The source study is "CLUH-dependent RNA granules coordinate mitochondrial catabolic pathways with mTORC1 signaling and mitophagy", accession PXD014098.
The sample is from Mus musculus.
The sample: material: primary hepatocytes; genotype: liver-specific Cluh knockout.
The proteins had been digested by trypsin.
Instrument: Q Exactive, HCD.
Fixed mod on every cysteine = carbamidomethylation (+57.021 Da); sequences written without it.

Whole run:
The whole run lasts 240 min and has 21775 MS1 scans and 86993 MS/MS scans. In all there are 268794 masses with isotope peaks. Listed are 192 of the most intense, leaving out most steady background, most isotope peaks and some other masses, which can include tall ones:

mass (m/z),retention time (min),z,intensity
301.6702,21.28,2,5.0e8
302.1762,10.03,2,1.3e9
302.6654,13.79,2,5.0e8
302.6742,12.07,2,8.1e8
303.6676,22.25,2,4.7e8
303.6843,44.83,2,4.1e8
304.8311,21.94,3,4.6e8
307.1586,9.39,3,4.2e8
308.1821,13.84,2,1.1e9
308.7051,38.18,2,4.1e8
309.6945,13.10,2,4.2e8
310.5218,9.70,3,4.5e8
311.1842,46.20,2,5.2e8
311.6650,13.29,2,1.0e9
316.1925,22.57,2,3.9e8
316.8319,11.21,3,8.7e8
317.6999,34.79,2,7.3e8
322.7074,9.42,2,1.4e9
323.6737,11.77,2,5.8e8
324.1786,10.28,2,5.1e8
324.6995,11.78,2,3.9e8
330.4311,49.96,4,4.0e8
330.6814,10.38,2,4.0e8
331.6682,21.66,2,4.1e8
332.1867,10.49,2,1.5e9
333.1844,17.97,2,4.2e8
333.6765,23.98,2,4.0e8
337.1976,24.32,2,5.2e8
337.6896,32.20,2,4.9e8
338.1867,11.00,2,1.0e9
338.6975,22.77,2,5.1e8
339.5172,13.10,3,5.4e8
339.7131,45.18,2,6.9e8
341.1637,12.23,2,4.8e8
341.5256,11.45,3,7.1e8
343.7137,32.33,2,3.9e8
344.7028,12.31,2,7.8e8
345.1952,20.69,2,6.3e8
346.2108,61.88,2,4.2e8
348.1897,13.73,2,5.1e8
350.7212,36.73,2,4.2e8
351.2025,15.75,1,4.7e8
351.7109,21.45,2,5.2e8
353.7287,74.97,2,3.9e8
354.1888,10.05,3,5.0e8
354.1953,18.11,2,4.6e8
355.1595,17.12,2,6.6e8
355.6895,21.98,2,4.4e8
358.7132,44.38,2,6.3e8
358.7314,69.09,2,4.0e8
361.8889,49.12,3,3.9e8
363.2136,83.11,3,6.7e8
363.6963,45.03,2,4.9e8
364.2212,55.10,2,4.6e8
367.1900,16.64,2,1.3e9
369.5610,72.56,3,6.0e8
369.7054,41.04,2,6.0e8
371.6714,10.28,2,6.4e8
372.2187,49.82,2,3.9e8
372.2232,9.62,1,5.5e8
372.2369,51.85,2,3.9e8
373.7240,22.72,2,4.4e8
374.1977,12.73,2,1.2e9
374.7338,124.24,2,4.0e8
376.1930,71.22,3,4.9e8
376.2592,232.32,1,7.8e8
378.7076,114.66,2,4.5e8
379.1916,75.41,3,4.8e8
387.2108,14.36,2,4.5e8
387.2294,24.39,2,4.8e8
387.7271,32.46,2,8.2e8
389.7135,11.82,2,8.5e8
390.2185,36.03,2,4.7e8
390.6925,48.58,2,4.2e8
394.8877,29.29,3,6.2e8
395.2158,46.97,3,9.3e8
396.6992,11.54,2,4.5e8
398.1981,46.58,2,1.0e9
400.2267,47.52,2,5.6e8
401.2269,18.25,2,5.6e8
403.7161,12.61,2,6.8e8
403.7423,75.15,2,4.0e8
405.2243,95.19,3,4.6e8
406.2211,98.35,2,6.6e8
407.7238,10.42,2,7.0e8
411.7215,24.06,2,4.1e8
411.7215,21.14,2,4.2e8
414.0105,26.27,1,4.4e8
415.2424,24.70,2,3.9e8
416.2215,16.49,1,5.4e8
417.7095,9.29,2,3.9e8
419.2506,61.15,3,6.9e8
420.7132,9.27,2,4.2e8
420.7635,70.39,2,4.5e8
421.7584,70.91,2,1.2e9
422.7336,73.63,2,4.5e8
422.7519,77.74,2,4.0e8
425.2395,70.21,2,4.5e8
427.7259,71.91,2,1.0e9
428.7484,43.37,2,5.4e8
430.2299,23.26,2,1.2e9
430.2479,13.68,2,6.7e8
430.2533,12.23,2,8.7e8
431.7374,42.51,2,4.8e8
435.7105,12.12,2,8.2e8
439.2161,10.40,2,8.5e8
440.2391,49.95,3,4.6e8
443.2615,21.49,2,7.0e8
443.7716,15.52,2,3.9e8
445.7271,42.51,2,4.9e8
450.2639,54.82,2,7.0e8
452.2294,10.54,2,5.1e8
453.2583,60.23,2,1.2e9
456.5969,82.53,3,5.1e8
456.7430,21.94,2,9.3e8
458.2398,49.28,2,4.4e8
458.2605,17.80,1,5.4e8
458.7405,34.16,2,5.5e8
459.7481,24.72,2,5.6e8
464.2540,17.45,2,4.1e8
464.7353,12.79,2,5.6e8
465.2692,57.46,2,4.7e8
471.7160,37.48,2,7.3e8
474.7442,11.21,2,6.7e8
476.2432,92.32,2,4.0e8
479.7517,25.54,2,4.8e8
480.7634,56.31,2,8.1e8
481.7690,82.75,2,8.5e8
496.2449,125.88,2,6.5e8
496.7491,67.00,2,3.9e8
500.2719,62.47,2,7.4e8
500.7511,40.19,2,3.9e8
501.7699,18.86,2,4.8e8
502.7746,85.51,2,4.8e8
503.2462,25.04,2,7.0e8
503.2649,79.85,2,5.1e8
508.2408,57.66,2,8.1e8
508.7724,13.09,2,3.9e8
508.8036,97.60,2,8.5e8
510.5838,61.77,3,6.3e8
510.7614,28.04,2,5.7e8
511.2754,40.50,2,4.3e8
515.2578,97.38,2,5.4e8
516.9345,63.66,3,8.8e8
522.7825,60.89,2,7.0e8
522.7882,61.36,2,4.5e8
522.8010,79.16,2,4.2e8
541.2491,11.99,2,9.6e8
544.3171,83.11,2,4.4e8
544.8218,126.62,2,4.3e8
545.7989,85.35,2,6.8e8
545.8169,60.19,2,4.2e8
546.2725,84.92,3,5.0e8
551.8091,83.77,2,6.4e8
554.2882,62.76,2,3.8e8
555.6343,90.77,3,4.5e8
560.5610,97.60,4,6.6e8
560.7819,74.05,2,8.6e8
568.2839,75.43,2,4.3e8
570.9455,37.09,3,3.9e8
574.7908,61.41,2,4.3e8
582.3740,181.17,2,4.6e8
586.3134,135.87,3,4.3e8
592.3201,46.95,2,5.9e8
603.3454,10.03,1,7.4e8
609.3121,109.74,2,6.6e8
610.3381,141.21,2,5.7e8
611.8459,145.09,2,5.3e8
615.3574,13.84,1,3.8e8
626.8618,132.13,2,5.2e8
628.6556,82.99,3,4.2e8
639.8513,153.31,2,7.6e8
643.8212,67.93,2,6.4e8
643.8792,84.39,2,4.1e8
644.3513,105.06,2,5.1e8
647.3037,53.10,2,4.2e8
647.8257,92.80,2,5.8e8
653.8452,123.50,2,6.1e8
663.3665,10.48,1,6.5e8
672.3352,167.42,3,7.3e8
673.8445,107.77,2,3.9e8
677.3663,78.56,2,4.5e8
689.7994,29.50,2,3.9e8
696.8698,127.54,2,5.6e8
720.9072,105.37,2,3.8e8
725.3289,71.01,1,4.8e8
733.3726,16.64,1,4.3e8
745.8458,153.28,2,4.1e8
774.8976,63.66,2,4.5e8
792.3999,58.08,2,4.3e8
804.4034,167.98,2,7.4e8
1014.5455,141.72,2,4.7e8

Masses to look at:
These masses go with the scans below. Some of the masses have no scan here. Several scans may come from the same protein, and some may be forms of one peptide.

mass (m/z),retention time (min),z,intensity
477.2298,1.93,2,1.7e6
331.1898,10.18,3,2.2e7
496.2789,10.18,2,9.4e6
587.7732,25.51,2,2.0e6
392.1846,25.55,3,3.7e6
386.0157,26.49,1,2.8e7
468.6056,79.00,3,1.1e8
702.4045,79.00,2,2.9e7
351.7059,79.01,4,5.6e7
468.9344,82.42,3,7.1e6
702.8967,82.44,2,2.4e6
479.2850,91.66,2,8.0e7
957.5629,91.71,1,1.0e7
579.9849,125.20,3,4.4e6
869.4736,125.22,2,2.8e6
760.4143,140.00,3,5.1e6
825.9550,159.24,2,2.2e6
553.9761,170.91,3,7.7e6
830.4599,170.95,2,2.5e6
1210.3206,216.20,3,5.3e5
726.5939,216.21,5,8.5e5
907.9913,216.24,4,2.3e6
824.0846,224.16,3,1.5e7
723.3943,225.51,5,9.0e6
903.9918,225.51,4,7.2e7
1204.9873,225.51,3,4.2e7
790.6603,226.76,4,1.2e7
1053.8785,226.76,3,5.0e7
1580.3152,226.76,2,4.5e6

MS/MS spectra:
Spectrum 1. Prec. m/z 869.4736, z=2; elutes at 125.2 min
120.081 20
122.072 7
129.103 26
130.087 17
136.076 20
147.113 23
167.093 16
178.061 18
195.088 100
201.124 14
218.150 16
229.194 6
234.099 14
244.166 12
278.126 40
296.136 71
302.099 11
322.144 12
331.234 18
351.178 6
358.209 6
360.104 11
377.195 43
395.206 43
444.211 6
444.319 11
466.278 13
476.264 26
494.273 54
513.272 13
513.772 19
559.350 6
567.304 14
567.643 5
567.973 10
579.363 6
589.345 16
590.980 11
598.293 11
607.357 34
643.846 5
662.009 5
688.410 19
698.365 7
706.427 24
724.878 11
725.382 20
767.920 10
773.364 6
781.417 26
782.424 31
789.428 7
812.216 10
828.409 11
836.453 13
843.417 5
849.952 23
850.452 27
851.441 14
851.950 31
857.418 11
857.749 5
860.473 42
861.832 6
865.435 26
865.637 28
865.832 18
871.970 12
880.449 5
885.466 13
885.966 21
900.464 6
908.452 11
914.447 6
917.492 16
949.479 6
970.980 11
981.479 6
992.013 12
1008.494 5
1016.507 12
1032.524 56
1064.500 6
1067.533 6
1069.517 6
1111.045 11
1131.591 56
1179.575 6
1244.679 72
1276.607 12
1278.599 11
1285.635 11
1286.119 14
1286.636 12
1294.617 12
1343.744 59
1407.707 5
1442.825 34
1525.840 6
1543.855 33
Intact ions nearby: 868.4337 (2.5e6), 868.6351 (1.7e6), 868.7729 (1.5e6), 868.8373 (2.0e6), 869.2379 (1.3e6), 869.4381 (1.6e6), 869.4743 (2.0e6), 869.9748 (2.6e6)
Annotated peaks: y_1 (147.113) | y_2 (218.150) | y_3 (331.234) | y_4 (444.319) | y_5 (559.350) | y_7 (789.428) | y_8 (917.492) | y_9 (1032.524) | y_10 (1131.591) | y_11 (1244.679) | y_12 (1343.744) | y_13 (1442.825) | y_14 (1543.855) | b_2 (195.088) | b_3 (296.136) | b_4 (395.206) | b_5 (494.273) | b_6 (607.357) | b_7 (706.427) | b_12 (1294.617) | b_13 (1407.707) | y_1-H2O (129.103) | y_1-NH3 (130.087) | y_2-NH3 (201.124) | y_8-NH3 (900.464) | y_14-H2O (1525.840) | b_3-H2O (278.126) | b_4-H2O (377.195) | b_5-H2O (476.264) | b_6-H2O (589.345) | b_7-H2O (688.410) | b_12-H2O (1276.607) | a_2 (167.093) | a_5 (466.278) | a_6 (579.363) | prec-H2O^2+ (860.473) | internal VDQT (444.211)
Candidates, best first:
- GHTVVLVDQTEDILAK 99%
Source protein: Hydroxyacyl-coenzyme A dehydrogenase, mitochondrial (Hadh, Q61425)

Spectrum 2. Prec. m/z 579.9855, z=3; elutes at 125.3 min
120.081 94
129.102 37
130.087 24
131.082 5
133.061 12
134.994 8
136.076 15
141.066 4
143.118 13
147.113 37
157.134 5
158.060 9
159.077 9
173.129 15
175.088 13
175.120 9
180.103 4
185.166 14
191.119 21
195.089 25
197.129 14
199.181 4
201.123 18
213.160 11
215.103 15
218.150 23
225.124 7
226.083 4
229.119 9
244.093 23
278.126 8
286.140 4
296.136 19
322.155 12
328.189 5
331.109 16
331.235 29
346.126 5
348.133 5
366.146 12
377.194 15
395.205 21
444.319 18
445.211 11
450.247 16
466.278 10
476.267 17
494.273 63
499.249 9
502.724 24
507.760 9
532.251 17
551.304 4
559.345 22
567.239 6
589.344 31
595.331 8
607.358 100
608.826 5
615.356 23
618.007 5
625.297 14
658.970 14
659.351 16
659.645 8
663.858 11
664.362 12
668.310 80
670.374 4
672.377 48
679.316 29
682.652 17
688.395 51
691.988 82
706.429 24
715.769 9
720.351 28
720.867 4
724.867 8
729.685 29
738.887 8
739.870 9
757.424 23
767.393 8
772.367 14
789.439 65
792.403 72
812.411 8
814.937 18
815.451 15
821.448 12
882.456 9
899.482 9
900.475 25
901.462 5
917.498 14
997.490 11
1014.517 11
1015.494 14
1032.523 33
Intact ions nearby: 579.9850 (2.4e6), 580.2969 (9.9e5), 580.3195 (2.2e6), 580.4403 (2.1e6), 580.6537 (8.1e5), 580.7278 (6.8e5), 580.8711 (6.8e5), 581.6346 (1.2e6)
Same neutral mass as scan 1, in a different charge state and at about the same time. Recurring here: that scan's y_1, y_2, y_3, y_4, y_5, y_7, y_8 and y_9.
Annotated peaks: y_1 (147.113) | y_2 (218.150) | y_3 (331.235) | y_4 (444.319) | y_5 (559.345) | y_6 (688.395) | y_7 (789.439) | y_8 (917.498) | y_9 (1032.523) | y_12^2+ (672.377) | b_2 (195.089) | b_3 (296.136) | b_4 (395.205) | b_5 (494.273) | b_6 (607.358) | b_7 (706.429) | b_8 (821.448) | y_1-H2O (129.102) | y_1-NH3 (130.087) | y_2-NH3 (201.123) | y_6-H2O (670.374) | y_8-H2O (899.482) | y_8-NH3 (900.475) | y_8-H2O^2+ (450.247) | y_9-H2O (1014.517) | y_9-NH3 (1015.494) | y_9-H2O^2+ (507.760) | y_12-NH3^2+ (663.858) | b_3-H2O (278.126) | b_4-H2O (377.194) | b_5-H2O (476.267) | b_6-H2O (589.344) | a_5 (466.278) | internal VL-CO (185.166) | internal VL (213.160) | internal VD (215.103) | internal DI (229.119) | internal DQ (244.093) | internal LVD (328.189) | internal TED (346.126) | y_12-NH3^2+ isotope (664.362)
Candidates, best first:
- GHTVVLVDQTEDILAK 99%
Source protein: Hydroxyacyl-coenzyme A dehydrogenase, mitochondrial (Hadh, Q61425)

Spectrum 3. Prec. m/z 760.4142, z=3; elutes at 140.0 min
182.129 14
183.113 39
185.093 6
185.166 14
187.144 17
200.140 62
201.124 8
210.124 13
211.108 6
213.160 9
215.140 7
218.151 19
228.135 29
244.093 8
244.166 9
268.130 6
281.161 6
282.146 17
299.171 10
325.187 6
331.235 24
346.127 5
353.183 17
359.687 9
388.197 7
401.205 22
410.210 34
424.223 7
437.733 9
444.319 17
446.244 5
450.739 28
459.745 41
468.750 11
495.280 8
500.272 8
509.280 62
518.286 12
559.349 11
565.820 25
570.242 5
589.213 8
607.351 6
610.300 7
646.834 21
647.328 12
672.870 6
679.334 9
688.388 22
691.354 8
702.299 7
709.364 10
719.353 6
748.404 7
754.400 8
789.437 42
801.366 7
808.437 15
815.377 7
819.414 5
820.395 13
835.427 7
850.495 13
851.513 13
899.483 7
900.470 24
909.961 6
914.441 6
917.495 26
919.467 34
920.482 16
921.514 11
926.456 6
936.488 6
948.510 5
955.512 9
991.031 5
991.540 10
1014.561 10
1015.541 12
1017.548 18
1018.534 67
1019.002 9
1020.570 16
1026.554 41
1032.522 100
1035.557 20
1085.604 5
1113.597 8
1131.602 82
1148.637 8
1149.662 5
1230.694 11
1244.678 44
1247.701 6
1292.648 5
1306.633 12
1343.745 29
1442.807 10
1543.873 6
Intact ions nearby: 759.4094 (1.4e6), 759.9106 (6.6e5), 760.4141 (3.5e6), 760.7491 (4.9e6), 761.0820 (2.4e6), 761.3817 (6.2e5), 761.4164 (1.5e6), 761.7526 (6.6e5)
Against scan 2, this peptide measures about 541.29 Da heavier. Recurring here: scan 2's y_2, y_3, y_4, y_5, y_6, y_7, y_8 and y_9. Moved by the same mass: that scan's b_4 to 936.488 (b_10 here), b_5 to 1035.557 (b_11 here), b_6 to 1148.637 (b_12 here), b_7 to 1247.701 (b_13 here).
Annotated peaks: y_2 (218.151) | y_3 (331.235) | y_4 (444.319) | y_5 (559.349) | y_6 (688.388) | y_7 (789.437) | y_8 (917.495) | y_9 (1032.522) | y_10 (1131.602) | y_11 (1244.678) | y_12 (1343.745) | y_13 (1442.807) | y_14 (1543.873) | y_18^2+ (955.512) | y_19^2+ (991.031) | y_20^2+ (1026.554) | b_2 (228.135) | b_3 (299.171) | b_10 (936.488) | b_10^2+ (468.750) | b_11 (1035.557) | b_11^2+ (518.286) | b_12 (1148.637) | b_13 (1247.701) | y_2-NH3 (201.124) | y_8-H2O (899.483) | y_8-NH3 (900.470) | y_8-NH3^2+ (450.739) | y_10-H2O (1113.597) | b_2-H2O (210.124) | b_2-NH3 (211.108) | b_3-H2O (281.161) | b_3-NH3 (282.146) | b_4-NH3 (353.183) | b_5-NH3 (424.223) | b_8-NH3 (719.353) | b_8-H2O^2+ (359.687) | b_9-H2O (819.414) | b_9-NH3 (820.395) | b_9-H2O^2+ (410.210) | b_10-NH3 (919.467) | b_10-H2O^2+ (459.745) | b_11-H2O (1017.548) | b_11-NH3 (1018.534) | b_11-H2O^2+ (509.280) | b_12-H2O^2+ (565.820) | b_13-NH3 (1230.694) | b_14-H2O^2+ (672.870) | b_18-NH3^2+ (909.961) | a_2 (200.140) | prec-H2O^3+ (754.400) | internal VL-CO (185.166) | internal VL (213.160) | internal DQ (244.093) | internal TED (346.127) | y_19^2+ isotope (991.540)
Candidates, best first:
- QVAAATGHTVVLVDQTEDILAK 99%
Source protein: Hydroxyacyl-coenzyme A dehydrogenase, mitochondrial (Hadh, Q61425)

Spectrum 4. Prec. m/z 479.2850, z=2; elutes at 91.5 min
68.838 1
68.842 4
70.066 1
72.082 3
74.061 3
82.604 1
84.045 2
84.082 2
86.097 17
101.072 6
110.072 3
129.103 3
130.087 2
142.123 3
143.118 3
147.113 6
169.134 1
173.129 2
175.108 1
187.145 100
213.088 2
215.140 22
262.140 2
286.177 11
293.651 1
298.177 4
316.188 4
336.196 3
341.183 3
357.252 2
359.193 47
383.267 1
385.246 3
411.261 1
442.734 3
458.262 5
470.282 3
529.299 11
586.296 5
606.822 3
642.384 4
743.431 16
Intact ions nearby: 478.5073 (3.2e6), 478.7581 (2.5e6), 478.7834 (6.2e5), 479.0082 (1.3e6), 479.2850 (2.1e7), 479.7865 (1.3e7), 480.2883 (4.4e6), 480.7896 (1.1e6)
Annotated peaks: y_1 (147.113) | y_2 (262.140) | y_3 (359.193) | y_4 (458.262) | y_5 (529.299) | y_6 (642.384) | y_7 (743.431) | b_2 (215.140) | b_3 (316.188) | y_1-H2O (129.103) | y_1-NH3 (130.087) | y_3-H2O (341.183) | b_3-H2O (298.177) | b_4-H2O (411.261) | a_1 (74.061) | a_2 (187.145) | prec-H2O^2+ (470.282) | internal PD (213.088) | internal TIA (286.177) | internal TIAV (385.246) | immonium P (70.066) | immonium V (72.082) | immonium K-NH3 (84.082) | immonium L/I (86.097)
Candidates, best first:
- TITIAVPDK 99%
Source protein: Lysosome-associated membrane glycoprotein 2 (Lamp2, P17047)

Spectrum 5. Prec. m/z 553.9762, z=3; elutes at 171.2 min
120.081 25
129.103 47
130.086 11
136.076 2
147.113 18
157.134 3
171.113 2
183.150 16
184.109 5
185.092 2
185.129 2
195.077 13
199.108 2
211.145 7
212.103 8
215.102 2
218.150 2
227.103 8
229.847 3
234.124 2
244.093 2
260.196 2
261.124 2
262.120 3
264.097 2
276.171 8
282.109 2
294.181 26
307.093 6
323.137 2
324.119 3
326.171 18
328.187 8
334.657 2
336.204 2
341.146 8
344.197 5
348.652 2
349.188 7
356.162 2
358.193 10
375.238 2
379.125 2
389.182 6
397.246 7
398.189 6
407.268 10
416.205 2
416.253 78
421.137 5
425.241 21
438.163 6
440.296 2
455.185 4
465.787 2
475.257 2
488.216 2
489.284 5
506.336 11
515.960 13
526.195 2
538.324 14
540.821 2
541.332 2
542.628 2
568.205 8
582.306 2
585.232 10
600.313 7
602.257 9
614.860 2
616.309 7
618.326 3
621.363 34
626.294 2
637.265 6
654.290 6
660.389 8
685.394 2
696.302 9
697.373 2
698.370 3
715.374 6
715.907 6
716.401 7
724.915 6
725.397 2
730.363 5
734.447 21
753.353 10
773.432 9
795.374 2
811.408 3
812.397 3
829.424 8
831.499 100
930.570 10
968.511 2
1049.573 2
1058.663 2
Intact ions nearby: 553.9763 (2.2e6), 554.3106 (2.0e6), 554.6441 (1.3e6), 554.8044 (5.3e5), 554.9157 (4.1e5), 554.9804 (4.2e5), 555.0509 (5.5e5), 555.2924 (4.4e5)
Annotated peaks: y_1 (147.113) | y_2 (294.181) | y_3 (407.268) | y_4 (506.336) | y_5 (621.363) | y_6 (734.447) | y_7 (831.499) | y_7^2+ (416.253) | y_8 (930.570) | y_8^2+ (465.787) | y_9 (1058.663) | y_11^2+ (660.389) | y_12^2+ (724.915) | y_13^2+ (773.432) | y_13^3+ (515.960) | b_2 (212.103) | b_3 (341.146) | b_4 (455.185) | b_5 (602.257) | b_7 (829.424) | y_1-H2O (129.103) | y_1-NH3 (130.086) | y_2-H2O (276.171) | y_12-H2O^2+ (715.907) | y_12-NH3^2+ (716.401) | b_2-NH3 (195.077) | b_3-H2O (323.137) | b_3-NH3 (324.119) | b_4-NH3 (438.163) | b_5-NH3 (585.232) | b_7-H2O (811.408) | b_7-NH3 (812.397) | b_11-H2O^2+ (618.326) | a_2 (184.109) | internal PL-CO (183.150) | internal PE-CO (199.108) | internal PL (211.145) | internal DV (215.102) | internal PE (227.103) | internal NF-CO (234.124) | internal EN (244.093) | internal NF (262.120) | internal PLD (326.171) | internal LDV (328.187) | internal FKV (375.238) | internal VPLD (425.241) | internal DVIF (475.257) | internal PENF (488.216) | internal NFKV (489.284) | internal PLDVI (538.324) | internal PENFK (616.309) | internal PLDVIF (685.394) | internal PENFKV (715.374) | immonium F (120.081)
Candidates, best first:
- NPENFKVPLDVIFK 99%
Source protein: Lysosome-associated membrane glycoprotein 2 (Lamp2, P17047)

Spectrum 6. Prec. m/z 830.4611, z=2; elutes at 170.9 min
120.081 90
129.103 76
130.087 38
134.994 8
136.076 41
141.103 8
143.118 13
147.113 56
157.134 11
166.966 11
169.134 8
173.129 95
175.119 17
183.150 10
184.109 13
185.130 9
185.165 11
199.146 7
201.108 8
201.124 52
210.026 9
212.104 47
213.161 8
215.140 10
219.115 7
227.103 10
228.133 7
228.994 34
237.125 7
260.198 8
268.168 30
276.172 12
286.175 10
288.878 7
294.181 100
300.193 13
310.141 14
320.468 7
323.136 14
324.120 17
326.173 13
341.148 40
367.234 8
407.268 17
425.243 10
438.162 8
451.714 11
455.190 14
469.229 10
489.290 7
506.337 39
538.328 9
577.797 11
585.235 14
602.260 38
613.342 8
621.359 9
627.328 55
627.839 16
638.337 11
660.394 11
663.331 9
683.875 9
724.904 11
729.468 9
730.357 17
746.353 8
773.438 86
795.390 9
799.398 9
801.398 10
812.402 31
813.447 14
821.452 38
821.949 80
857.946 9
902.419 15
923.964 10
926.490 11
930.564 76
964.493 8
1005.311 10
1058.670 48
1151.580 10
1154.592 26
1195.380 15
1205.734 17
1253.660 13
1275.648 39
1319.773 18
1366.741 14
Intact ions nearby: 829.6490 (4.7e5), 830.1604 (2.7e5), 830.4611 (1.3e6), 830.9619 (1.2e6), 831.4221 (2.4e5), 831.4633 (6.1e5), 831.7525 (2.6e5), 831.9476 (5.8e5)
The same neutral mass as scan 5, in a different charge state and at about the same time. Recurring here: that scan's y_3, y_4, y_5, y_8, y_9, y_11^2+, y_12^2+ and y_13^2+.
Annotated peaks: y_1 (147.113) | y_2 (294.181) | y_3 (407.268) | y_4 (506.337) | y_5 (621.359) | y_8 (930.564) | y_9 (1058.670) | y_10 (1205.734) | y_11 (1319.773) | y_11^2+ (660.394) | y_12^2+ (724.904) | y_13^2+ (773.438) | b_2 (212.104) | b_3 (341.148) | b_4 (455.190) | b_5 (602.260) | b_6 (730.357) | b_8 (926.490) | b_10 (1154.592) | b_10^2+ (577.797) | b_11 (1253.660) | b_11^2+ (627.328) | b_12 (1366.741) | b_12^2+ (683.875) | y_1-H2O (129.103) | y_1-NH3 (130.087) | y_2-H2O (276.172) | b_3-H2O (323.136) | b_3-NH3 (324.120) | b_4-NH3 (438.162) | b_5-NH3 (585.235) | b_7-NH3 (812.402) | a_2 (184.109) | prec-H2O^2+ (821.452) | prec-NH3^2+ (821.949) | internal VI-CO (185.165) | internal VI (213.161) | internal PE (227.103) | internal PLD (326.173) | internal VPLD (425.243) | internal PLDVI (538.328) | immonium F (120.081)
Candidates, best first:
- NPENFKVPLDVIFK 99%
Source protein: Lysosome-associated membrane glycoprotein 2 (Lamp2, P17047)

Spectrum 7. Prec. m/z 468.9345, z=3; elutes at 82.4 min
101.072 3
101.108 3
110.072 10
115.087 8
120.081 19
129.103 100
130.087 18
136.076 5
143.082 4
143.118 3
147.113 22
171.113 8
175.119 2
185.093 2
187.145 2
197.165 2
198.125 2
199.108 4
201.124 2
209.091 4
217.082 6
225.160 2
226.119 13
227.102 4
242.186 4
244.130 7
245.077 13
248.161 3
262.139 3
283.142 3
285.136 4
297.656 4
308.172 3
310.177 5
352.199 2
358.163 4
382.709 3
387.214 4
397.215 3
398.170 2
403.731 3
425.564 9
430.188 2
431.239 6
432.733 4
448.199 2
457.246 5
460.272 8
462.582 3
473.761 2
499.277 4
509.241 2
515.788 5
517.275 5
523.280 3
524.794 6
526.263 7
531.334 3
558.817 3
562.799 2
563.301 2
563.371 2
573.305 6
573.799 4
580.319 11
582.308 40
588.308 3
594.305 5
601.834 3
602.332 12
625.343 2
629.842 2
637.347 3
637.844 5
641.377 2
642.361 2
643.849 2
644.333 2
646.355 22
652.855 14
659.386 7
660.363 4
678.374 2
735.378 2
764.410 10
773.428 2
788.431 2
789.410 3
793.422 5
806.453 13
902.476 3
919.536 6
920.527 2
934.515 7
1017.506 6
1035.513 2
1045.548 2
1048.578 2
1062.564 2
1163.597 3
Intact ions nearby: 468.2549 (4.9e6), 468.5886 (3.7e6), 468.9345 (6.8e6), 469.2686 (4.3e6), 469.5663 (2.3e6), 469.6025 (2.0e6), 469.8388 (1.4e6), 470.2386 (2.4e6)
Annotated peaks: y_1 (147.113) | y_2 (262.139) | y_5 (659.386) | y_6 (806.453) | y_6^2+ (403.731) | y_7 (919.536) | y_7^2+ (460.272) | y_8 (1048.578) | y_8^2+ (524.794) | y_9 (1163.597) | y_9^2+ (582.308) | y_10^2+ (646.355) | y_10^3+ (431.239) | b_2 (242.186) | b_8^2+ (515.788) | b_10^2+ (629.842) | y_1-H2O (129.103) | y_1-NH3 (130.087) | y_2-H2O (244.130) | y_5-H2O (641.377) | y_5-NH3 (642.361) | y_9-H2O^2+ (573.305) | y_9-NH3^2+ (573.799) | y_10-H2O^2+ (637.347) | y_10-NH3^2+ (637.844) | b_2-NH3 (225.160) | internal N[Deamidated]EL (358.163) | immonium Q (101.072) | immonium K (101.108) | immonium F (120.081)
Candidates, best first:
- LKN[Deamidated]ELFQRLDK 99%
Source protein: Hydroxyacyl-coenzyme A dehydrogenase, mitochondrial (Hadh, Q61425)

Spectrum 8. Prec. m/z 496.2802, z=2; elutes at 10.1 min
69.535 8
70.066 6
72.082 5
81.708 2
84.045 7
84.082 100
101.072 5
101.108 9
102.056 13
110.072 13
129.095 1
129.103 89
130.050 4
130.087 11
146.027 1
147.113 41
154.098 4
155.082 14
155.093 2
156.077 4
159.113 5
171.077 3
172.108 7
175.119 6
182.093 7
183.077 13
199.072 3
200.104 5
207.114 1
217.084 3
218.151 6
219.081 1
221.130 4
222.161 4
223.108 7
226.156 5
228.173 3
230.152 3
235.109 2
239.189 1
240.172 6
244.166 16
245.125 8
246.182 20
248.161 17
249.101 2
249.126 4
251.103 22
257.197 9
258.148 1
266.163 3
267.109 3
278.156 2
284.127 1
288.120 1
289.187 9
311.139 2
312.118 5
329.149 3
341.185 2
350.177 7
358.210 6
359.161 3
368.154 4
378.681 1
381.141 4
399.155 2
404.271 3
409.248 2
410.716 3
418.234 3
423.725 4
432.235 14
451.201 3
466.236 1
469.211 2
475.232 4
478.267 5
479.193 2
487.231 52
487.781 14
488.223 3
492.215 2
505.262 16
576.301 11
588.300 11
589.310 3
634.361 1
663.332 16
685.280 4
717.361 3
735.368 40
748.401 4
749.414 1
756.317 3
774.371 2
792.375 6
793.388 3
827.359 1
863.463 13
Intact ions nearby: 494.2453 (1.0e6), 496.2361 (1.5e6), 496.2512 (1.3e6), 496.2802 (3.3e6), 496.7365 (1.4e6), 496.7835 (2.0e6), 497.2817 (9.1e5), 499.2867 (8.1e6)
Annotated peaks: y_1 (147.113) | y_2 (244.166) | y_3 (358.210) | y_5 (588.300) | y_6 (735.368) | y_7 (863.463) | y_7^2+ (432.235) | b_2 (257.197) | b_5 (634.361) | b_6 (748.401) | y_1-H2O (129.103) | y_1-NH3 (130.087) | y_2-H2O (226.156) | y_3-NH3 (341.185) | y_6-H2O (717.361) | y_7-NH3^2+ (423.725) | b_2-H2O (239.189) | b_2-NH3 (240.172) | a_1 (101.108) | immonium P (70.066) | immonium E-H2O (84.045) | immonium K-NH3 (84.082) | immonium E (102.056)
Candidates, best first:
- KKFTENPK 90%
Source protein: Hydroxyacyl-coenzyme A dehydrogenase, mitochondrial (Hadh, Q61425)
Probably co-isolated: QAESASEAAK, 2+, precursor 496.24. Ions: b_2 (200.104) | y_2 (218.151) | y_3 (289.187) | b_3 (329.149) | y_5 (505.262) | y_6 (576.301) | y_7 (663.332) | y_8 (792.375)

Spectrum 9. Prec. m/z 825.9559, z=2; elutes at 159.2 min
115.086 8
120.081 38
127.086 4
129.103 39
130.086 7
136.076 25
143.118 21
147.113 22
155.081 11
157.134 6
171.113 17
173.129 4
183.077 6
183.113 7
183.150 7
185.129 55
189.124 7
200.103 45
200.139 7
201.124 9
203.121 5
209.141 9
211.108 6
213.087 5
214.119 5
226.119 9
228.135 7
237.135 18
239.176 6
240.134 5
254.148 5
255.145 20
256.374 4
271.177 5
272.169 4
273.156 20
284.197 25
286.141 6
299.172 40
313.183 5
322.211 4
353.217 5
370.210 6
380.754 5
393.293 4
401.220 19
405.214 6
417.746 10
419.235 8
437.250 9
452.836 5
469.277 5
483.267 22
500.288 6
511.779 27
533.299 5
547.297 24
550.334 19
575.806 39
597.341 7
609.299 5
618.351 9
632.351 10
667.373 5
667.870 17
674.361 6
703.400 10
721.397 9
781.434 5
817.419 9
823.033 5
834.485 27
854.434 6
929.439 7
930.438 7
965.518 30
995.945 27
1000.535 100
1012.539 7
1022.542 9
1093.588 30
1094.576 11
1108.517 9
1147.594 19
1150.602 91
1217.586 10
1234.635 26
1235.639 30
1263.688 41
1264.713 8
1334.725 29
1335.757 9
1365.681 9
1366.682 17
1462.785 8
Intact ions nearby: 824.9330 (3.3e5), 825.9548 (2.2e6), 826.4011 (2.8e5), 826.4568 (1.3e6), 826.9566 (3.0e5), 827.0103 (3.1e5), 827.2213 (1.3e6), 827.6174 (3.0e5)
Annotated peaks: y_2 (189.124) | y_9 (817.419) | b_2 (237.135) | b_4 (437.250) | b_5 (550.334) | b_8 (721.397) | b_9 (834.485) | b_9^2+ (417.746) | b_10 (965.518) | b_10^2+ (483.267) | b_11 (1022.542) | b_11^2+ (511.779) | b_12 (1093.588) | b_12^2+ (547.297) | b_13 (1150.602) | b_13^2+ (575.806) | b_14 (1263.688) | b_14^2+ (632.351) | b_15 (1334.725) | b_15^2+ (667.870) | b_16 (1462.785) | b_17^2+ (781.434) | y_2-H2O (171.113) | y_3-H2O (299.172) | y_4-H2O (370.210) | b_4-H2O (419.235) | b_8-H2O (703.400) | a_2 (209.141) | internal IGG (228.135)
Candidates, best first:
- HVTVIGGGLMGAGIAQVA 99%
Source protein: Hydroxyacyl-coenzyme A dehydrogenase, mitochondrial (Hadh, Q61425)

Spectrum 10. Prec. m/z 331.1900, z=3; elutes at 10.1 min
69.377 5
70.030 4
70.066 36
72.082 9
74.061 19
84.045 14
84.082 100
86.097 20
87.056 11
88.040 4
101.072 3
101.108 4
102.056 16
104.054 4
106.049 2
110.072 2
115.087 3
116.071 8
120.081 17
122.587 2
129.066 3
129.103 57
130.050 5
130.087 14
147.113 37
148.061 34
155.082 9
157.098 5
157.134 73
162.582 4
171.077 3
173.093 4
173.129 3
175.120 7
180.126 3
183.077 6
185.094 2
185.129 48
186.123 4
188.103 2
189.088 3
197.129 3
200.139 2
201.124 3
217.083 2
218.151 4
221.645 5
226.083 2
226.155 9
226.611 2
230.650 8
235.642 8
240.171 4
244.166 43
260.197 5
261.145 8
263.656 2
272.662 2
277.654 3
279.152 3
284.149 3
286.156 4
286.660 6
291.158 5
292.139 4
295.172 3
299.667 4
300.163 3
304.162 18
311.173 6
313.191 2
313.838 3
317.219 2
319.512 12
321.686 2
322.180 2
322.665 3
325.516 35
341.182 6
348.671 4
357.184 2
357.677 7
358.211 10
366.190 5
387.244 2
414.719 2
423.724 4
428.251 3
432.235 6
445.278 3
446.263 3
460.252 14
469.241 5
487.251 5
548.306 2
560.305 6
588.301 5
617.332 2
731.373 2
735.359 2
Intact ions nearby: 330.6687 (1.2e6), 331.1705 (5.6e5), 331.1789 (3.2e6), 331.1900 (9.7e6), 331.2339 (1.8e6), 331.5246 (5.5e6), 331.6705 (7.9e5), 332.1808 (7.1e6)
Same neutral mass as scan 8, in a different charge state and at about the same time. Shared peaks include that scan's y_1, y_2, y_3, y_5, y_6 and y_7^2+.
Annotated peaks: y_1 (147.113) | y_1^2+ (74.061) | y_2 (244.166) | y_2^2+ (122.587) | y_3 (358.211) | y_4 (487.251) | y_5 (588.301) | y_6 (735.359) | y_7^2+ (432.235) | b_2^2+ (129.103) | y_1-NH3 (130.087) | y_2-H2O (226.155) | y_3-NH3 (341.182) | y_4-H2O (469.241) | y_7-NH3^2+ (423.724) | b_2-NH3 (240.171) | b_3-NH3 (387.244) | b_5-NH3 (617.332) | b_6-NH3 (731.373) | b_6-NH3^2+ (366.190) | b_7-NH3^2+ (414.719) | a_1 (101.108) | prec-NH3^3+ (325.516) | immonium P (70.066) | immonium E-H2O (84.045) | immonium K-NH3 (84.082) | immonium N (87.056) | immonium E (102.056) | immonium F (120.081)
Candidates, best first:
- KKFTENPK 99%
Source protein: Hydroxyacyl-coenzyme A dehydrogenase, mitochondrial (Hadh, Q61425)

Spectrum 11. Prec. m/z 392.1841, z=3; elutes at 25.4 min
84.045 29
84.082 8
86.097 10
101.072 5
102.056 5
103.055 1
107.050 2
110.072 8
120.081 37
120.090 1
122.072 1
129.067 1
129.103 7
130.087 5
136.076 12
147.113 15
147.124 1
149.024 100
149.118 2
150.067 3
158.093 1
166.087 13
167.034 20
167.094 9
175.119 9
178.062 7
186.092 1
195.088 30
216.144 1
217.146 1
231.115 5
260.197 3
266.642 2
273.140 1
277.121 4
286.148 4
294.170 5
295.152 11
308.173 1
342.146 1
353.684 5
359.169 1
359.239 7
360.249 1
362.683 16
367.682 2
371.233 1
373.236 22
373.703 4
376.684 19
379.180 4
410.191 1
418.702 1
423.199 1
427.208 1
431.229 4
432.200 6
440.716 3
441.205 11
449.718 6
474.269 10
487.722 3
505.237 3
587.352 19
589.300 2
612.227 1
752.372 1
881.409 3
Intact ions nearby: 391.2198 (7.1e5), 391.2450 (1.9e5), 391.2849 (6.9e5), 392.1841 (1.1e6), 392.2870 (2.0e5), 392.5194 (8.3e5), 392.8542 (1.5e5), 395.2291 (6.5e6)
Annotated peaks: y_1 (166.087) | b_2 (294.170) | b_3 (431.229) | b_4^2+ (266.642) | b_5 (589.300) | b_5^2+ (295.152) | b_6 (752.372) | b_6^2+ (376.684) | b_7 (881.409) | b_7^2+ (441.205) | b_8^2+ (505.237) | y_2-NH3 (277.121) | b_5-H2O^2+ (286.148) | b_6-H2O^2+ (367.682) | b_7-H2O^2+ (432.200) | immonium E-H2O (84.045) | immonium Q (101.072) | immonium E (102.056) | immonium H (110.072) | immonium F (120.081) | immonium Y (136.076)
Candidates, best first:
- RHHTGYEQF 99%
Source protein: Lysosome-associated membrane glycoprotein 2 (Lamp2, P17047)

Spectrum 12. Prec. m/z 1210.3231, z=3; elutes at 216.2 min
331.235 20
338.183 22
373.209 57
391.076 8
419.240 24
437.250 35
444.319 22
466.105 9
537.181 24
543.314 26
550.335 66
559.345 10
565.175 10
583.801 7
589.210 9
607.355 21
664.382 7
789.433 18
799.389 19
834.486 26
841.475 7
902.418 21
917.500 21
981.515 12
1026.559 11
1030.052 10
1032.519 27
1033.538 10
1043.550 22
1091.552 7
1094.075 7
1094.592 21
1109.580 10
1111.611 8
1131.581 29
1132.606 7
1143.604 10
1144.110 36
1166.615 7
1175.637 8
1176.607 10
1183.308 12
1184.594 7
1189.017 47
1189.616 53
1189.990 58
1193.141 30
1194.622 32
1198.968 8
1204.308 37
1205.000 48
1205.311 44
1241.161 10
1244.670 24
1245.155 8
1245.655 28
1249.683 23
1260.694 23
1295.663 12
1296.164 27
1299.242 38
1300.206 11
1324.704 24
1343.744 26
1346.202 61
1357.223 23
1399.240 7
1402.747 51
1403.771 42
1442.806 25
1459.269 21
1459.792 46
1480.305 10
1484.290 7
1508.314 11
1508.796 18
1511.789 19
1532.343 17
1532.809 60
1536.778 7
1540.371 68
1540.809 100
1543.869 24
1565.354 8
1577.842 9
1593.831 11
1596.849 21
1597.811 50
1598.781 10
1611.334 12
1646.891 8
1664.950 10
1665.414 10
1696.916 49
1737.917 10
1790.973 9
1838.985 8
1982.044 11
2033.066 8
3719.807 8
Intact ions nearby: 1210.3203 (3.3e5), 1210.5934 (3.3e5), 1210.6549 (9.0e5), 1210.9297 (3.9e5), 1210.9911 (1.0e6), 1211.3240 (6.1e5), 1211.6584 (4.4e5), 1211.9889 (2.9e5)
Relative to scan 3, the neutral mass is about 1349.73 Da heavier. Recurring here: that scan's y_8, y_9, y_10, y_11, y_12, y_13, y_14 and y_20^2+. Shifted by that mass, divided by the ion's charge: scan 3's b_2 to 1577.842 (b_17 here), b_10^2+ to 1143.604 (b_25^2+ here), b_11^2+ to 1193.141 (b_26^2+ here).
Annotated peaks: y_3 (331.235) | y_4 (444.319) | y_5 (559.345) | y_7 (789.433) | y_8 (917.500) | y_9 (1032.519) | y_10 (1131.581) | y_11 (1244.670) | y_12 (1343.744) | y_13 (1442.806) | y_14 (1543.869) | y_16 (1737.917) | y_17 (1838.985) | y_20^2+ (1026.559) | y_23^2+ (1175.637) | y_25^2+ (1260.694) | y_27^2+ (1324.704) | y_31^2+ (1511.789) | y_33^2+ (1596.849) | y_35^2+ (1696.916) | b_3 (338.183) | b_4 (437.250) | b_5 (550.335) | b_6 (607.355) | b_7 (664.382) | b_9 (834.486) | b_10 (981.515) | b_12 (1109.580) | b_13 (1166.615) | b_13^2+ (583.801) | b_17 (1577.842) | b_20 (1790.973) | b_23^2+ (1043.550) | b_24^2+ (1094.075) | b_25^2+ (1143.604) | b_26^2+ (1193.141) | b_27^2+ (1249.683) | b_4-H2O (419.240) | b_12-H2O (1091.552) | b_27-NH3^2+ (1241.161) | prec-H2O^3+ (1204.308)
Candidates, best first:
- HVTVIGGGLM[Oxidation]GAGIAQVAAATGHTVVLVDQTEDILAK 99%
Source protein: Hydroxyacyl-coenzyme A dehydrogenase, mitochondrial (Hadh, Q61425)

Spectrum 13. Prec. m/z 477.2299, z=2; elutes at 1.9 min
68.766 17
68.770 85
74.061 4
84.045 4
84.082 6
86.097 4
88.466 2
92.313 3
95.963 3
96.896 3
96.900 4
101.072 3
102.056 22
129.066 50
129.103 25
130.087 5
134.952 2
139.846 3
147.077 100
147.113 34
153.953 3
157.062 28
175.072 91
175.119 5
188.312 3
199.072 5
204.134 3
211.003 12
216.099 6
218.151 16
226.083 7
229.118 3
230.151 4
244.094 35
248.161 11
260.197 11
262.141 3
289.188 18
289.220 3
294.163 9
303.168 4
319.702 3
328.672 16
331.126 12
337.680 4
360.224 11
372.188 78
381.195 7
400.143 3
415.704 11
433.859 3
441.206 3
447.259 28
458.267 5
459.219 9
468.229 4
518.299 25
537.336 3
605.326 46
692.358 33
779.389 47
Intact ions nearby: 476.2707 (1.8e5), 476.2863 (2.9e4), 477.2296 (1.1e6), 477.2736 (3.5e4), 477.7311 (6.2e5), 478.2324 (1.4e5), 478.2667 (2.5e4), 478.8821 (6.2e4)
Annotated peaks: y_1 (147.113) | y_2 (218.151) | y_3 (289.188) | y_4 (360.224) | y_5 (447.259) | y_6 (518.299) | y_7 (605.326) | y_7^2+ (303.168) | y_8 (692.358) | y_9 (779.389) | b_2 (175.072) | y_1-H2O (129.103) | y_1-NH3 (130.087) | y_7-H2O^2+ (294.163) | y_8-H2O^2+ (337.680) | y_9-H2O^2+ (381.195) | b_2-H2O (157.062) | b_3-H2O (244.094) | b_4-H2O (331.126) | a_2 (147.077) | prec-H2O^2+ (468.229) | immonium K-NH3 (84.082)
Candidates, best first:
- SSSSSASAAAK 99%
Source protein: Hydroxyacyl-coenzyme A dehydrogenase, mitochondrial (Hadh, Q61425)

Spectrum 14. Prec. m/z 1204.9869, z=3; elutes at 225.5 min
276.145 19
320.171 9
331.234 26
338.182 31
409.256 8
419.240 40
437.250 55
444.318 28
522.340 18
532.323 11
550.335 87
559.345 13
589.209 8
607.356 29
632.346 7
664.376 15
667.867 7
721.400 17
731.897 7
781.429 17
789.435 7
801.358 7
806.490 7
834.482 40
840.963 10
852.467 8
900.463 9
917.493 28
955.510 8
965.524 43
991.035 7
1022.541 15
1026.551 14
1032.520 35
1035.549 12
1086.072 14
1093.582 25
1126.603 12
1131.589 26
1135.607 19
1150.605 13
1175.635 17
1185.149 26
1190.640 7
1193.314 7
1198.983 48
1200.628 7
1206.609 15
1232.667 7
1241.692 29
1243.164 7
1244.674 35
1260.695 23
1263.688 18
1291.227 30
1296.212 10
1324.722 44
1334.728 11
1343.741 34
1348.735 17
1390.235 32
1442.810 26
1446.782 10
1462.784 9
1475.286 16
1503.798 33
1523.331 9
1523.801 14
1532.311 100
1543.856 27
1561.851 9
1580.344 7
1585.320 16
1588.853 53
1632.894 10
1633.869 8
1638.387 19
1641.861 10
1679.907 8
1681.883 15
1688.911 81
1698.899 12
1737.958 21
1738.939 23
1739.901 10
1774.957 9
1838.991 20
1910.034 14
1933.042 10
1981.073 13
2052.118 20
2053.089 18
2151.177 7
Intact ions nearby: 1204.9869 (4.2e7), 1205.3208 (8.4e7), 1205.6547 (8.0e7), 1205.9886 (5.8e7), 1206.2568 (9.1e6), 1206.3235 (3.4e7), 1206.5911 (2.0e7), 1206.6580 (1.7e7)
Relative to scan 12, the neutral mass is about 16.01 Da lighter. Shared peaks include that scan's y_12, y_13, y_14, y_17, y_20^2+, y_23^2+, y_25^2+ and y_27^2+. Shifted by that mass: that scan's b_10 to 965.524, b_12 to 1093.582, b_13 to 1150.605, b_17 to 1561.851, b_20 to 1774.957.
Annotated peaks: y_3 (331.234) | y_4 (444.318) | y_5 (559.345) | y_7 (789.435) | y_8 (917.493) | y_9 (1032.520) | y_10 (1131.589) | y_11 (1244.674) | y_12 (1343.741) | y_13 (1442.810) | y_14 (1543.856) | y_15^2+ (840.963) | y_17 (1838.991) | y_18 (1910.034) | y_18^2+ (955.510) | y_19 (1981.073) | y_19^2+ (991.035) | y_20^2+ (1026.551) | y_21 (2151.177) | y_23^2+ (1175.635) | y_25^2+ (1260.695) | y_26^2+ (1296.212) | y_27^2+ (1324.722) | y_28^2+ (1390.235) | y_29^2+ (1446.782) | y_30^2+ (1475.286) | y_31^2+ (1503.798) | y_32^2+ (1532.311) | y_33^2+ (1588.853) | y_34^2+ (1638.387) | y_35^2+ (1688.911) | b_3 (338.182) | b_4 (437.250) | b_5 (550.335) | b_6 (607.356) | b_7 (664.376) | b_8 (721.400) | b_9 (834.482) | b_10 (965.524) | b_11 (1022.541) | b_12 (1093.582) | b_13 (1150.605) | b_14 (1263.688) | b_14^2+ (632.346) | b_15 (1334.728) | b_15^2+ (667.867) | b_16 (1462.784) | b_16^2+ (731.897) | b_17 (1561.851) | b_17^2+ (781.429) | b_18 (1632.894) | b_19^2+ (852.467) | b_20 (1774.957) | b_22 (1933.042) | b_23^2+ (1035.549) | b_24^2+ (1086.072) | b_25^2+ (1135.607) | b_26^2+ (1185.149) | b_27^2+ (1241.692) | b_28^2+ (1291.227) | b_29^2+ (1348.735) | b_33^2+ (1585.320) | b_34^2+ (1641.861) | y_8-NH3 (900.463) | y_32-NH3^2+ (1523.801) | y_33-NH3^2+ (1580.344) | y_35-H2O^2+ (1679.907) | b_3-H2O (320.171) | b_4-H2O (419.240) | b_5-H2O (532.323) | b_25-H2O^2+ (1126.603) | a_4 (409.256) | a_5 (522.340) | a_9 (806.490) | prec-H2O^3+ (1198.983)
Candidates, best first:
- HVTVIGGGLMGAGIAQVAAATGHTVVLVDQTEDILAK 99%
Source protein: Hydroxyacyl-coenzyme A dehydrogenase, mitochondrial (Hadh, Q61425)

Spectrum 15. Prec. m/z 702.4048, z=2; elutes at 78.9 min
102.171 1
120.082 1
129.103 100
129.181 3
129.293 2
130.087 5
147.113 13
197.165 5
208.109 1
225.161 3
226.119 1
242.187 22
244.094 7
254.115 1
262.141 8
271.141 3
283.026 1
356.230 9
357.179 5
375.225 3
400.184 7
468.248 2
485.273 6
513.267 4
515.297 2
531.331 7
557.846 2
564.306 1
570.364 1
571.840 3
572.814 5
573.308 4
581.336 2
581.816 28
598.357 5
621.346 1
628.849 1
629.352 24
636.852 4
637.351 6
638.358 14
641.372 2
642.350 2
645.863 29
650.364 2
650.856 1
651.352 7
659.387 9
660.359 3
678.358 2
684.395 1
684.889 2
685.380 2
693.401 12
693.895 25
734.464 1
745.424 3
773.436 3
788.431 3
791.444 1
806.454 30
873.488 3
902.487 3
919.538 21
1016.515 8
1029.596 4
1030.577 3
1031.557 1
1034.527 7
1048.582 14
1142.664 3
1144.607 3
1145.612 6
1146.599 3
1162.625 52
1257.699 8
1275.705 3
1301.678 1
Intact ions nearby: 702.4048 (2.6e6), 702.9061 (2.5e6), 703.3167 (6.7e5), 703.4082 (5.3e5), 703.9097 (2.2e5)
Relative to scan 7, this peptide measures about 0.99 Da lighter. Recurring here: scan 7's b_2, y_1, y_2, y_5, y_6, y_7 and y_8. Moved by the same mass, divided by the ion's charge: scan 7's b_8^2+ to 515.297, b_10^2+ to 629.352, y_9 to 1162.625, y_9^2+ to 581.816, y_10^2+ to 645.863.
Annotated peaks: y_1 (147.113) | y_2 (262.141) | y_3 (375.225) | y_4 (531.331) | y_5 (659.387) | y_6 (806.454) | y_7 (919.538) | y_8 (1048.582) | y_9 (1162.625) | y_9^2+ (581.816) | y_10^2+ (645.863) | b_2 (242.187) | b_3 (356.230) | b_4 (485.273) | b_5 (598.357) | b_6 (745.424) | b_7 (873.488) | b_8 (1029.596) | b_8^2+ (515.297) | b_9 (1142.664) | b_9^2+ (571.840) | b_10 (1257.699) | b_10^2+ (629.352) | y_1-H2O (129.103) | y_1-NH3 (130.087) | y_5-H2O (641.372) | y_8-H2O (1030.577) | y_8-NH3 (1031.557) | y_9-H2O (1144.607) | y_9-H2O^2+ (572.814) | y_9-NH3^2+ (573.308) | y_10-H2O^2+ (636.852) | y_10-NH3^2+ (637.351) | b_2-NH3 (225.161) | b_4-NH3 (468.248) | b_5-NH3 (581.336) | a_5 (570.364) | prec-H2O^2+ (693.401) | prec-NH3^2+ (693.895) | internal NE (244.094) | internal NEL (357.179) | immonium F (120.082)
Candidates, best first:
- LKNELFQRLDK 99%
Source protein: Hydroxyacyl-coenzyme A dehydrogenase, mitochondrial (Hadh, Q61425)

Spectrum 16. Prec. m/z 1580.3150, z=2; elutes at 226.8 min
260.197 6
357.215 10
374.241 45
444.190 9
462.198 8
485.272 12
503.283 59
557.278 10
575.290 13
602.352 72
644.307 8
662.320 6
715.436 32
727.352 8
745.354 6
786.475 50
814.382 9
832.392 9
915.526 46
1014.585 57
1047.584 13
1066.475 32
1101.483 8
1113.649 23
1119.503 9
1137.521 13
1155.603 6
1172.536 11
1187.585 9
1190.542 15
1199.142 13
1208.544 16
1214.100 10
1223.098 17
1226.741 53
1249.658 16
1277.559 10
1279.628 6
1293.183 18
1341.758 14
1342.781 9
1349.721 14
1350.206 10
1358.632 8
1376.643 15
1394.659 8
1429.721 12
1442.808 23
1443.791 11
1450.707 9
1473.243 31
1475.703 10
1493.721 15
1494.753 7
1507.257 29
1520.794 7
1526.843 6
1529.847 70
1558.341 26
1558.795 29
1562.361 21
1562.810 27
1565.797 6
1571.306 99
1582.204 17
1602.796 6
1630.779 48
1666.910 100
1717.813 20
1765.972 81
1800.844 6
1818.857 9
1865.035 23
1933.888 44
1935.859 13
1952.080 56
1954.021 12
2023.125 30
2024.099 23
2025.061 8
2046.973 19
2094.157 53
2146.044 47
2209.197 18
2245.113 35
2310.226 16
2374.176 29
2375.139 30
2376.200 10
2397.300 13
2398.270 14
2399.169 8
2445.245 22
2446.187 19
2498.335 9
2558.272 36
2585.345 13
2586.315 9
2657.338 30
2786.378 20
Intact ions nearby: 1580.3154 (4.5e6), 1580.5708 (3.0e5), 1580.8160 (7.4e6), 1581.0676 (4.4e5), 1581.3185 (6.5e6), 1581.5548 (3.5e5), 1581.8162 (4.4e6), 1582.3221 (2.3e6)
Annotated peaks: y_2 (260.197) | y_3 (374.241) | y_4 (503.283) | y_5 (602.352) | y_6 (715.436) | y_7 (786.475) | y_8 (915.526) | y_9 (1014.585) | y_10 (1113.649) | y_11 (1226.741) | y_12 (1341.758) | y_13 (1442.808) | y_14 (1529.847) | y_15 (1666.910) | y_16 (1765.972) | y_17 (1865.035) | y_18 (1952.080) | y_19 (2023.125) | y_20 (2094.157) | y_20^2+ (1047.584) | y_21 (2209.197) | y_22 (2310.226) | y_22^2+ (1155.603) | y_23^2+ (1199.142) | y_24 (2498.335) | y_24^2+ (1249.658) | y_25 (2585.345) | y_25^2+ (1293.183) | y_26^2+ (1349.721) | y_27^2+ (1429.721) | y_28^2+ (1473.243) | b_4 (462.198) | b_5 (575.290) | b_6 (662.320) | b_10 (1066.475) | b_11 (1137.521) | b_12 (1208.544) | b_14 (1394.659) | b_15 (1493.721) | b_16 (1630.779) | b_17 (1717.813) | b_18 (1818.857) | b_19 (1933.888) | b_20 (2046.973) | b_21 (2146.044) | b_22 (2245.113) | b_23 (2374.176) | b_23^2+ (1187.585) | b_24^2+ (1223.098) | b_25 (2558.272) | b_25^2+ (1279.628) | b_26 (2657.338) | b_27 (2786.378) | b_28^2+ (1450.707) | b_29^2+ (1507.257) | y_3-NH3 (357.215) | y_4-H2O (485.272) | y_29-H2O^2+ (1520.794) | b_4-H2O (444.190) | b_5-H2O (557.278) | b_6-H2O (644.307) | b_7-H2O (745.354) | b_8-H2O (832.392) | b_11-H2O (1119.503) | b_12-H2O (1190.542) | b_13-H2O (1277.559) | b_14-H2O (1376.643) | b_15-H2O (1475.703) | b_18-H2O (1800.844) | b_24-H2O^2+ (1214.100) | prec-H2O^2+ (1571.306)
Candidates, best first:
- TLSCLSTSTDAASVVHSTDLVVEAIVENLK 99%
Source protein: Hydroxyacyl-coenzyme A dehydrogenase, mitochondrial (Hadh, Q61425)

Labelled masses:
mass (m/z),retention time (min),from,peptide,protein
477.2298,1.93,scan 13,SSSSSASAAAK,Hadh
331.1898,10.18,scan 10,KKFTENPK,Hadh
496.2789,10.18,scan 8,KKFTENPK,Hadh
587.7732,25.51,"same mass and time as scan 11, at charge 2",RHHTGYEQF,Lamp2
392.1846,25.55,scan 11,RHHTGYEQF,Lamp2
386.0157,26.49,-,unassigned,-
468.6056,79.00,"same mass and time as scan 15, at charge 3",LKNELFQRLDK,Hadh
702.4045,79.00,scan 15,LKNELFQRLDK,Hadh
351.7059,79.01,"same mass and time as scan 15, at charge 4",LKNELFQRLDK,Hadh
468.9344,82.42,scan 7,LKN[Deamidated]ELFQRLDK,Hadh
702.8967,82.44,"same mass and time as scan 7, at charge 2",LKN[Deamidated]ELFQRLDK,Hadh
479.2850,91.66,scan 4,TITIAVPDK,Lamp2
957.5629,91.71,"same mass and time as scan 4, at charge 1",TITIAVPDK,Lamp2
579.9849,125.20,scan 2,GHTVVLVDQTEDILAK,Hadh
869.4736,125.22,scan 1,GHTVVLVDQTEDILAK,Hadh
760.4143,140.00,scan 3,QVAAATGHTVVLVDQTEDILAK,Hadh
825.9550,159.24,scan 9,HVTVIGGGLMGAGIAQVA,Hadh
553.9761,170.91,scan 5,NPENFKVPLDVIFK,Lamp2
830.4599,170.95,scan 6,NPENFKVPLDVIFK,Lamp2
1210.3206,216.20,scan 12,HVTVIGGGLM[Oxidation]GAGIAQVAAATGHTVVLVDQTEDILAK,Hadh
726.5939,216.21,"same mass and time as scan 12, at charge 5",HVTVIGGGLM[Oxidation]GAGIAQVAAATGHTVVLVDQTEDILAK,Hadh
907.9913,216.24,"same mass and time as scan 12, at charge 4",HVTVIGGGLM[Oxidation]GAGIAQVAAATGHTVVLVDQTEDILAK,Hadh
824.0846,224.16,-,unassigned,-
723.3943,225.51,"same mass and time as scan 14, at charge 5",HVTVIGGGLMGAGIAQVAAATGHTVVLVDQTEDILAK,Hadh
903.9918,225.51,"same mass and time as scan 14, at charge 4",HVTVIGGGLMGAGIAQVAAATGHTVVLVDQTEDILAK,Hadh
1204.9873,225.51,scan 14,HVTVIGGGLMGAGIAQVAAATGHTVVLVDQTEDILAK,Hadh
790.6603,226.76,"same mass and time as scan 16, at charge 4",TLSCLSTSTDAASVVHSTDLVVEAIVENLK,Hadh
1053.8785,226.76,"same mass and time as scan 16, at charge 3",TLSCLSTSTDAASVVHSTDLVVEAIVENLK,Hadh
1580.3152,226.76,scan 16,TLSCLSTSTDAASVVHSTDLVVEAIVENLK,Hadh

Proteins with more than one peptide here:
- Scans 1, 2, 3, 7, 8, 9, 10, 12, 13, 14, 15 and 16: 8 peptides of Hydroxyacyl-coenzyme A dehydrogenase, mitochondrial (Hadh, Q61425). These scans cover residues 13-23, 29-65, 80-87 and 96-136 of its 314 residues.
- Scans 4, 5, 6 and 11: 3 peptides of Lysosome-associated membrane glycoprotein 2 (Lamp2, P17047). These scans cover residues 59-67, 135-148 and 407-415 of its 415 residues.